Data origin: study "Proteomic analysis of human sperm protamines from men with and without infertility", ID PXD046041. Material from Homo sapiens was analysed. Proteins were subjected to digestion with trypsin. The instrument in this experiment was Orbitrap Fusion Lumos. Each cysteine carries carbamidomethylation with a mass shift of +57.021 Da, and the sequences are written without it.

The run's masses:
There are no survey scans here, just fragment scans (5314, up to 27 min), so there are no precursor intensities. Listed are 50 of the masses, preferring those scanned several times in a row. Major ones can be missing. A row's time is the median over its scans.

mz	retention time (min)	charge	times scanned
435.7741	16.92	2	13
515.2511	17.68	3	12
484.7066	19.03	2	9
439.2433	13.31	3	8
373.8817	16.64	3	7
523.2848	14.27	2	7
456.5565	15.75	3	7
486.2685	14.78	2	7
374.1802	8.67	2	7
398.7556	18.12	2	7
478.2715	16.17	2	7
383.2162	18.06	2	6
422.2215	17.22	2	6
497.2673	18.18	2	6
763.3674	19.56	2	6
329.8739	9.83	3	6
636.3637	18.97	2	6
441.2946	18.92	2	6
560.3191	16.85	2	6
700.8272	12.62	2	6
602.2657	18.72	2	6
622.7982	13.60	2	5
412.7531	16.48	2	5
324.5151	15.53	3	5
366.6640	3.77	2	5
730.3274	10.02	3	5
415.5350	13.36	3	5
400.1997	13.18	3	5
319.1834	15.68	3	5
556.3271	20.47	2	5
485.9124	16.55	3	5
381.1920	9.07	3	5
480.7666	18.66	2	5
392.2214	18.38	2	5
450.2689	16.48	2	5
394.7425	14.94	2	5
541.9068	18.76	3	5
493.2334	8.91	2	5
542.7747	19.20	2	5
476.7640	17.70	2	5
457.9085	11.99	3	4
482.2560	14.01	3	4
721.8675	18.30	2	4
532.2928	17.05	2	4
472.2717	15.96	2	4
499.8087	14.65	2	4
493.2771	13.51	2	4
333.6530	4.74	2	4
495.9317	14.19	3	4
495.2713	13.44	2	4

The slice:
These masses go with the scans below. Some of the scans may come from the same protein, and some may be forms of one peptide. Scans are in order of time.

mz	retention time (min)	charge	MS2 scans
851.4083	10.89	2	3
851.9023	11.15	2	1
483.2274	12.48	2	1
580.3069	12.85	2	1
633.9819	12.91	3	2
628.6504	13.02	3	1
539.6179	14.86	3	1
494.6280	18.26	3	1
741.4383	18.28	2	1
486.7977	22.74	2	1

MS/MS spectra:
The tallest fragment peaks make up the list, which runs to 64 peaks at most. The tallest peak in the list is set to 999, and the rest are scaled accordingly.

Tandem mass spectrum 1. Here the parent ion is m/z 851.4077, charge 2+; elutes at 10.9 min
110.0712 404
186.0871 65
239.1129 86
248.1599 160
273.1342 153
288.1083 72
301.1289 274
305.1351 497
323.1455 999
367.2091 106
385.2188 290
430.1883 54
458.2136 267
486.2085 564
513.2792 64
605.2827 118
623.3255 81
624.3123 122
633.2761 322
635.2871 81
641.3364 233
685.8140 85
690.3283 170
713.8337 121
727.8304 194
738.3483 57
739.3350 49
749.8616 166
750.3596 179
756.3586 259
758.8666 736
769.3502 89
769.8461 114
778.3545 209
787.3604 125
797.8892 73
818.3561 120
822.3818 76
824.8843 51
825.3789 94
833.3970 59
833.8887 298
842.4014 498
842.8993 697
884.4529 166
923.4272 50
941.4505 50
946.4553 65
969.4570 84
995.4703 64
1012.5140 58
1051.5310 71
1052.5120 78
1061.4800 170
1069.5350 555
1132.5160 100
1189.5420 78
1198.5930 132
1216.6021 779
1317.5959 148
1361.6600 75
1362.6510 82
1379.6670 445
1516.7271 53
What each peak is:
y2 +TK	248.16
y3 +H	385.22
y4 +Q	513.28
y5 +Q	641.34
y6 +D	756.36
y7 +K	884.45
y8 +Q	1012.51
y9 +G	1069.54
y10 +F	1216.60
y11 +Y	1379.67
y12 +H	1516.73
y12++	758.87
b2 +GQ	186.09
b3 +H	323.15
b4 +Y	486.21
b5 +F	633.28
b7 +GQ	818.36
b8 +K	946.46
b9 +D	1061.48
b10 +Q	1189.54
b11 +Q	1317.60
b12++ +H	727.83
b13++ +T	778.35
y3-H2O	367.21
y5-H2O	623.33
y5-NH3	624.31
y6-H2O	738.35
y6-NH3	739.34
y9-H2O	1051.53
y9-NH3	1052.51
y10-H2O	1198.59
y11-H2O	1361.66
y11-NH3	1362.65
y12-H2O++	749.86
y12-NH3++	750.36
b3-H2O	305.14
b13-H2O++	769.35
b13-NH3++	769.85
a4	458.21
a5	605.28
precursor-H2O++	842.40
precursor-NH3++	842.90
int(HT)	239.11
int(HY-CO)	273.13
int(HY)	301.13
imm. H	110.07
Best match: GQHYFGQKDQQHTK, 99%
Source protein: Semenogelin-2 (SEMG2, Q02383)

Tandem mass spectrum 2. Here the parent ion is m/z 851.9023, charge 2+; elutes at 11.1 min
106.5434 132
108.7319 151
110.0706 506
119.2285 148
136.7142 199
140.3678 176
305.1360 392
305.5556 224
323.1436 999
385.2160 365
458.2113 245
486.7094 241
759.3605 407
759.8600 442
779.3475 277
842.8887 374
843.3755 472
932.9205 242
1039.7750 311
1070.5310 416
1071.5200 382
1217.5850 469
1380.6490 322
What each peak is:
y3 +HTK	385.22
y9	1070.53
y10 +F	1217.59
y11 +Y	1380.65
y12++ +H	759.36
b3 +GQH	323.14
b3-H2O	305.14
precursor-H2O++	842.89
precursor-NH3++	843.38
imm. H	110.07
y12++ 13C	759.86
Best match: GQHYFGQKDQQ(deam)HTK, 35%; alternatively GQHYFGQ(deam)KDQQHTK, 30%; alternatively GQHYFGQKDQ(deam)QHTK, 25%
Source protein: Semenogelin-2 (SEMG2, Q02383)

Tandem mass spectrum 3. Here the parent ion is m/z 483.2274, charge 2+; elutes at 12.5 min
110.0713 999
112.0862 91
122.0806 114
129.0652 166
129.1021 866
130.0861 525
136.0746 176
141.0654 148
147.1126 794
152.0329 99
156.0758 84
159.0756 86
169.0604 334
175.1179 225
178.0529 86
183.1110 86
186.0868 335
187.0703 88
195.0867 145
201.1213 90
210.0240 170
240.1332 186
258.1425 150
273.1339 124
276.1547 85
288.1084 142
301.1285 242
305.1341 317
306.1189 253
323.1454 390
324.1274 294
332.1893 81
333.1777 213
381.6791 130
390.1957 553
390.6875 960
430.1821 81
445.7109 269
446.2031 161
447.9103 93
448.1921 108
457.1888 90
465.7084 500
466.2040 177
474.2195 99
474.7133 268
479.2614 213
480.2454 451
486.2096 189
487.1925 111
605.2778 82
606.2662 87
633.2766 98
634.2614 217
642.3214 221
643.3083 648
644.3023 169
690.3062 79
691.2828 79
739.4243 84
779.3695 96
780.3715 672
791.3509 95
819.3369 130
Against scan 1, the neutral mass is about 736.36 Da lighter. Shared peaks include that scan's b2, b3, b4 and b5. Moved by the same mass: that scan's y8 to 276.15 (y2 here), y9 to 333.18 (y3 here), y10 to 480.25 (y4 here), y11 to 643.31 (y5 here), y12 to 780.37 (y6 here).
What each peak is:
y1 +K	147.11
y2 +Q(deam)	276.15
y3 +G	333.18
y4 +F	480.25
y5 +Y	643.31
y6 +H	780.37
y6++	390.69
b2 +GQ	186.09
b3 +H	323.15
b4 +Y	486.21
b5 +F	633.28
b6 +G	690.31
b7 +Q(deam)	819.34
y1-H2O	129.10
y1-NH3	130.09
y2-H2O	258.14
y7-NH3++	446.20
b2-NH3	169.06
b3-H2O	305.13
b3-NH3	306.12
a7	791.35
precursor-H2O++	474.22
precursor-NH3++	474.71
int(GQ(deam)-CO)	159.08
int(GQ(deam))	187.07
int(HY-CO)	273.13
int(HY)	301.13
imm. H	110.07
imm. Y	136.07
Best match: GQHYFGQ(deam)K, 98%
Source protein: Semenogelin-2 (SEMG2, Q02383)

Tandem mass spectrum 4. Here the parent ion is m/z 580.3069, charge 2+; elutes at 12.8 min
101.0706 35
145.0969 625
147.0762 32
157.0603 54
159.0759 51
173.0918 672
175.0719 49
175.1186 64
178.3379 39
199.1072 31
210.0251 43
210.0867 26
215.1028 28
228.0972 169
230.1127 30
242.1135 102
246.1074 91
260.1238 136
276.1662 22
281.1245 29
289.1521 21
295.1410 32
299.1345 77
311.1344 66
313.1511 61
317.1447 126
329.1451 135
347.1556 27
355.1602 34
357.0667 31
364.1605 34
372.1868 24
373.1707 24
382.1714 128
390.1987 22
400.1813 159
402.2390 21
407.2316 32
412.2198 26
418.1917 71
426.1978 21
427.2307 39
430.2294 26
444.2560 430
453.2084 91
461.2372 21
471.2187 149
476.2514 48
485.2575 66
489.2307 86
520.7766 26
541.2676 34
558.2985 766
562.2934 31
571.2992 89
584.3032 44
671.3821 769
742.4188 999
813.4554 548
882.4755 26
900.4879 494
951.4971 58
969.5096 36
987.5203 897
What each peak is:
y1 +R	175.12
y2 +T	276.17
y4 +PA	444.26
y5 +N	558.30
y6 +I	671.38
y7 +A	742.42
y8 +A	813.46
y8++	407.23
y9 +S	900.49
y10 +S	987.52
b2 +TA	173.09
b3 +S	260.12
b4 +S	347.16
b5 +A	418.19
b6 +A	489.23
y4-NH3	427.23
y5-NH3	541.27
y9-H2O	882.48
y10-H2O	969.51
y10-H2O++	485.26
y11-H2O++	520.78
b3-H2O	242.11
b4-H2O	329.15
b5-H2O	400.18
b6-H2O	471.22
b7-H2O	584.30
a2	145.10
a5	390.20
a6	461.24
precursor-H2O++	571.30
int(SS-CO)	147.08
int(SS-H2O)	157.06
int(AS)	159.08
int(SS)	175.07
int(ASS-H2O)	228.10
int(SAA)	230.11
int(ASS)	246.11
int(ASSA)	317.14
Best match: TASSAAINPATR, 99%
Source protein: PIK3R3 upstream open reading frame protein (P3R3URF, A0A087WWA1)

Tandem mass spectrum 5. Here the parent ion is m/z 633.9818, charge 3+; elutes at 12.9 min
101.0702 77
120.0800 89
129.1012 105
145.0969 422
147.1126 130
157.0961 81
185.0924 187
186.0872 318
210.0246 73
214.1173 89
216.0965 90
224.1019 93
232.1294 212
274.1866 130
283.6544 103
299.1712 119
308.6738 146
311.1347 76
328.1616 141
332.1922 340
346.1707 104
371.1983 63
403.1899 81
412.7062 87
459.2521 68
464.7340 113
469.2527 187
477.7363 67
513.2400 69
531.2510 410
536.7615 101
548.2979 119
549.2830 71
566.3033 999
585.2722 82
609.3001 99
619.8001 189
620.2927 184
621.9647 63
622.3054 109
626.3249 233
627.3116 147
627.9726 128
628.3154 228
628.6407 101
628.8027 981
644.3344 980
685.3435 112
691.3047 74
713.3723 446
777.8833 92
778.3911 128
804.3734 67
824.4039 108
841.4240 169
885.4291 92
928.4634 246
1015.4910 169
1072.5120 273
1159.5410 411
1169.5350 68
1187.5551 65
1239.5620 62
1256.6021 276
What each peak is: nothing assigned
Best match: no peptide assigned

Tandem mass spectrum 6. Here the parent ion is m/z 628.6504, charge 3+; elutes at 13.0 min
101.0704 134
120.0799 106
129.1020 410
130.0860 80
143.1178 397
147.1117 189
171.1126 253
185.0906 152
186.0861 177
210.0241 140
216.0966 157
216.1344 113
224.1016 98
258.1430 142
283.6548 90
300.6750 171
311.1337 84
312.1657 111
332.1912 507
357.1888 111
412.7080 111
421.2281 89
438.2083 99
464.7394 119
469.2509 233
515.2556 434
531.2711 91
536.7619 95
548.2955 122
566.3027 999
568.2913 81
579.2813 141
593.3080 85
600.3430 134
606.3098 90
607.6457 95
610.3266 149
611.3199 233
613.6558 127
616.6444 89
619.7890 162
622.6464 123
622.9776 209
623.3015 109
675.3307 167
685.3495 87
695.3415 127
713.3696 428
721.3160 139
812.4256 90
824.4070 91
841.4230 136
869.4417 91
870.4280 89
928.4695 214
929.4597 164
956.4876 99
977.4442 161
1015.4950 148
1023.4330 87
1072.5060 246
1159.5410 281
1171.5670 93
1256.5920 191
What each peak is:
y1 +K	147.11
y3 +GQ	332.19
y4 +H	469.25
y5 +P	566.30
y5++	283.65
y6 +F	713.37
y6++	357.19
y7 +Q	841.42
y8 +S	928.47
y8++	464.74
y9 +S	1015.50
y10 +G	1072.51
y10++	536.76
y11 +S	1159.54
y12 +P	1256.59
y13++ +L	685.35
b6	515.26
b9 +LPS	812.43
b10 +G	869.44
b11 +S	956.49
b13 +SQ	1171.57
y1-H2O	129.10
y1-NH3	130.09
y2-NH3	258.14
y7-NH3	824.41
y7-NH3++	412.71
y12-H2O++	619.79
b4-H2O	312.17
b7-H2O	610.33
b7-NH3	611.32
precursor-H2O+++	622.65
precursor-NH3+++	622.98
int(PS)	185.09
int(GQ)	186.09
int(SQ)	216.10
int(SK)	216.13
imm. Q	101.07
imm. F	120.08
Best match: GGSKGQLPSGSSQFPHGQK, 99%
Source protein: Semenogelin-2 (SEMG2, Q02383)

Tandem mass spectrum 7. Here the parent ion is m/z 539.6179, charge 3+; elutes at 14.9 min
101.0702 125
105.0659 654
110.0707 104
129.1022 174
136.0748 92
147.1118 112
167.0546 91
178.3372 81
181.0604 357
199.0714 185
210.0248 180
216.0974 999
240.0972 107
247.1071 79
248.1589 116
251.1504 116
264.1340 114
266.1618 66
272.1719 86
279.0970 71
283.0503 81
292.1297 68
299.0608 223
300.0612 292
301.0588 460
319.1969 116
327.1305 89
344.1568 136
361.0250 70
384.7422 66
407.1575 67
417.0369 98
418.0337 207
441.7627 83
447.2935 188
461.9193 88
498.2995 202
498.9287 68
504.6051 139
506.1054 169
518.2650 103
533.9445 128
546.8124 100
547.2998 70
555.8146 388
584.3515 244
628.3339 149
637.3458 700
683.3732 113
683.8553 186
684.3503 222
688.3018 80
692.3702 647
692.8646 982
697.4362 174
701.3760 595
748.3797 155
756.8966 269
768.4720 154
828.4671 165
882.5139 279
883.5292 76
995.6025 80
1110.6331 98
What each peak is:
y1 +K	147.11
y2 +T	248.16
y3 +A	319.20
y4 +K	447.29
y5 +H	584.35
y6 +L	697.44
y7 +A	768.47
y7++	384.74
y8 +N	882.51
y8++	441.76
y9 +L	995.60
y9++	498.30
y10 +D	1110.63
y10++	555.81
y11++ +Y	637.35
y12++ +Q	701.38
b2 +SQ	216.10
b3 +Q	344.16
y1-H2O	129.10
y10-H2O++	546.81
y10-NH3++	547.30
y11-H2O++	628.33
y12-H2O++	692.37
y12-NH3++	692.86
y13-NH3++	756.90
b2-NH3	199.07
b3-NH3	327.13
precursor-NH3+++	533.94
int(LH)	251.15
int(QY-CO)	264.13
int(HK)	266.16
int(YD)	279.10
int(QY)	292.13
int(QYD)	407.16
imm. Q	101.07
imm. H	110.07
imm. Y	136.07
Best match: SQQYDLNALHKATK, 99%
Source protein: Semenogelin-2 (SEMG2, Q02383)

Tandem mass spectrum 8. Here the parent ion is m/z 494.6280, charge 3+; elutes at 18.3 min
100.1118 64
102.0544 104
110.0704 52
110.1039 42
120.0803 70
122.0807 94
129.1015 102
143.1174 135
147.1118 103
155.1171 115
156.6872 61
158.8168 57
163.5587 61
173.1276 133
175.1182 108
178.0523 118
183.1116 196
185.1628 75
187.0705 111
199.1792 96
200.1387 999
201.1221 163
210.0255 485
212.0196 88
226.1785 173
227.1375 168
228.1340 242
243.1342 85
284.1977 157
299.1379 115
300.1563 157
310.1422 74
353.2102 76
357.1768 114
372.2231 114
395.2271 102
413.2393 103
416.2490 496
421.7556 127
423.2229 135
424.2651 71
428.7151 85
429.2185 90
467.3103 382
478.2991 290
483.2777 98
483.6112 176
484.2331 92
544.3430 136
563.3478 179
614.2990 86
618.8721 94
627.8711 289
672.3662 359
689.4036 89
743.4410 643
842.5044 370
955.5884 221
What each peak is:
y1 +K	147.11
y4 +PAT	416.25
y5 +K	544.34
y7 +AQ	743.44
y7++	372.22
y8 +V	842.50
y8++	421.76
y9 +I	955.59
y9++	478.30
y11++ +GI	563.35
y12++ +E	627.87
b2 +NL	228.13
b3 +E	357.18
y1-H2O	129.10
y8-NH3++	413.24
y12-H2O++	618.87
a2	200.14
int(EG)	187.07
int(LE)	243.13
int(GII)	284.20
int(LEG)	300.16
imm. E	102.05
Best match: NLEGIIVAQKPATK, 99%
Source protein: Transmembrane and coiled-coil domain-containing protein 2 (TMCO2, Q7Z6W1)

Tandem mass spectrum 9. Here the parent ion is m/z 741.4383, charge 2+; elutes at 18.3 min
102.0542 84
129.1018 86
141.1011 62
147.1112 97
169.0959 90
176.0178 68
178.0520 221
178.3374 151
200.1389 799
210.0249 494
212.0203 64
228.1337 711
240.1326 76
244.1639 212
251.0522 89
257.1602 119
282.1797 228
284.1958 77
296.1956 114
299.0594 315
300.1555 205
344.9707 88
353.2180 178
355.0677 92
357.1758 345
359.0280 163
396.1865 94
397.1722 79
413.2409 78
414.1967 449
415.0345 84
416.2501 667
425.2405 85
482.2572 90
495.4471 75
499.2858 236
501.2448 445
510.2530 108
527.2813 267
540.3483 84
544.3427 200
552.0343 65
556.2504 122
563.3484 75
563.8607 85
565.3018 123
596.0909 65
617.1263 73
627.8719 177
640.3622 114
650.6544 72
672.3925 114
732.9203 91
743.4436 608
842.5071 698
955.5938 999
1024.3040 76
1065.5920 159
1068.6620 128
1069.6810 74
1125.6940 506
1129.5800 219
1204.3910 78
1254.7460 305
The same neutral mass as scan 8, at another charge and at about the same time. The peaks in common include that scan's y1, y4, y5, y7, y8, y9, y11++ and y12++.
What each peak is:
y1 +K	147.11
y4 +PAT	416.25
y5 +K	544.34
y6 +Q	672.39
y7 +A	743.44
y8 +V	842.51
y9 +I	955.59
y10 +I	1068.66
y11 +G	1125.69
y11++	563.35
y12 +E	1254.75
y12++	627.87
b2 +NL	228.13
b3 +E	357.18
b4 +G	414.20
b5 +I	527.28
b6 +I	640.36
y1-H2O	129.10
y8-NH3++	413.24
b4-H2O	396.19
b4-NH3	397.17
b5-NH3	510.25
a2	200.14
a5	499.29
precursor-NH3++	732.92
int(PA-CO)	141.10
int(PA)	169.10
int(QK)	257.16
int(GII)	284.20
int(LEG)	300.16
imm. E	102.05
Best match: NLEGIIVAQKPATK, 99%
Source protein: Transmembrane and coiled-coil domain-containing protein 2 (TMCO2, Q7Z6W1)

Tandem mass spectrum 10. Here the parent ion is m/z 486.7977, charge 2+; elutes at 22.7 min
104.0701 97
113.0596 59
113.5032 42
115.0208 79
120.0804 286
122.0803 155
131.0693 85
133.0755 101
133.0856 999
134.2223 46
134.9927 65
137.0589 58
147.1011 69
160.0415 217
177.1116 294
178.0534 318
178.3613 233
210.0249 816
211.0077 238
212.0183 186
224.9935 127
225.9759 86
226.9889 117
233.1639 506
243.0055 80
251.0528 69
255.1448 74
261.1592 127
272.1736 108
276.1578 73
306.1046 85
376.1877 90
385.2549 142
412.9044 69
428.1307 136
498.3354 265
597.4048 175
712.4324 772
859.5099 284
What each peak is:
y2 +PR	272.17
y3 +L	385.25
y4 +L	498.34
y5 +V	597.40
y6 +D	712.43
y7 +F	859.51
b2 +IF	261.16
b3 +D	376.19
y2-NH3	255.14
a2	233.16
imm. F	120.08
Best match: IFDVLLPR, 99%
Source protein: Spermatogenesis-associated protein 3 (SPATA3, Q8NHX4)

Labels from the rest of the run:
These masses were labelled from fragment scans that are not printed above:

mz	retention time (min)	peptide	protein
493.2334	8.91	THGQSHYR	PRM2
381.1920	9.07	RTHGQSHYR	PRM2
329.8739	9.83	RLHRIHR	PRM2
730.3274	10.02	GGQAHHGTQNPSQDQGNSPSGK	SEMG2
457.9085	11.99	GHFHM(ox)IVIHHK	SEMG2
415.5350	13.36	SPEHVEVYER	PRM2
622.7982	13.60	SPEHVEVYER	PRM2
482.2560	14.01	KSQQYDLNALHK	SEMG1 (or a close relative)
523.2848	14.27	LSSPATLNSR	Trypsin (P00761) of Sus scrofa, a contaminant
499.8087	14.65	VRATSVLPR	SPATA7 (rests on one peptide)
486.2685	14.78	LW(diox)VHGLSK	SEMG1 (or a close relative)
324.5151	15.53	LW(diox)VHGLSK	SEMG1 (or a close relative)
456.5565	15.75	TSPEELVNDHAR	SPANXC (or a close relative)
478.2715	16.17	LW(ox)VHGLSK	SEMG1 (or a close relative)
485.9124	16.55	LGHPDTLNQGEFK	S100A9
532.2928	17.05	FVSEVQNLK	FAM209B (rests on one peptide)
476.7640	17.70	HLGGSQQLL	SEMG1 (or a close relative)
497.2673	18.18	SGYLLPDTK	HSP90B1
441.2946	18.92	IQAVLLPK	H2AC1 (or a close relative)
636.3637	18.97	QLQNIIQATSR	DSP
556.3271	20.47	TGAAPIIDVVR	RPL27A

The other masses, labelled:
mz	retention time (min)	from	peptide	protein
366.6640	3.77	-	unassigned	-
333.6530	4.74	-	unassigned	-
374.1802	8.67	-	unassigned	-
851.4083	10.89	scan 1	GQHYFGQKDQQHTK	SEMG2
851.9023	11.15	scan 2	GQHYFGQKDQQ(deam)HTK (site uncertain)	SEMG2
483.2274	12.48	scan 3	GQHYFGQ(deam)K	SEMG2
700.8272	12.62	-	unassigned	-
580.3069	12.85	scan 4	TASSAAINPATR	P3R3URF
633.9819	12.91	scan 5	unassigned	-
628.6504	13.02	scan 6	GGSKGQLPSGSSQFPHGQK	SEMG2
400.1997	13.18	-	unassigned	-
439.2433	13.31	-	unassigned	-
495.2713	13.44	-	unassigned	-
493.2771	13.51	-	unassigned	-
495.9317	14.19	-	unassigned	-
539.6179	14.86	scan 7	SQQYDLNALHKATK	SEMG2
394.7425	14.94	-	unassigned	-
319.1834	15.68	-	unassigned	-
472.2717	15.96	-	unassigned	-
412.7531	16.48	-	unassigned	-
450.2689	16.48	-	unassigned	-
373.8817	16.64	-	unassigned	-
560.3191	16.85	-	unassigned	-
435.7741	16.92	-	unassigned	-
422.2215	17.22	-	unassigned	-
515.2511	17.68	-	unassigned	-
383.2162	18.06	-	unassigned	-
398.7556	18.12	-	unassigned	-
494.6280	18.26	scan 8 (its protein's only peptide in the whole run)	NLEGIIVAQKPATK	TMCO2 (rests on one peptide)
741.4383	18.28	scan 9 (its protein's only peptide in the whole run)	NLEGIIVAQKPATK	TMCO2 (rests on one peptide)
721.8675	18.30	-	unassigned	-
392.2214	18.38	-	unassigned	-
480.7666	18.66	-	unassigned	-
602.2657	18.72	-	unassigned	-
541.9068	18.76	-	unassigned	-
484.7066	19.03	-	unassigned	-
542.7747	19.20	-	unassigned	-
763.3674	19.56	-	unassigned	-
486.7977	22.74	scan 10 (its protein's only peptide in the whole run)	IFDVLLPR	SPATA3 (rests on one peptide)

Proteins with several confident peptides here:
- Scans 1, 2, 3, 6 and 7: 4 peptides of Semenogelin-2 (SEMG2, Q02383). These scans cover residues 26-58 and 82-95 of its 582 residues.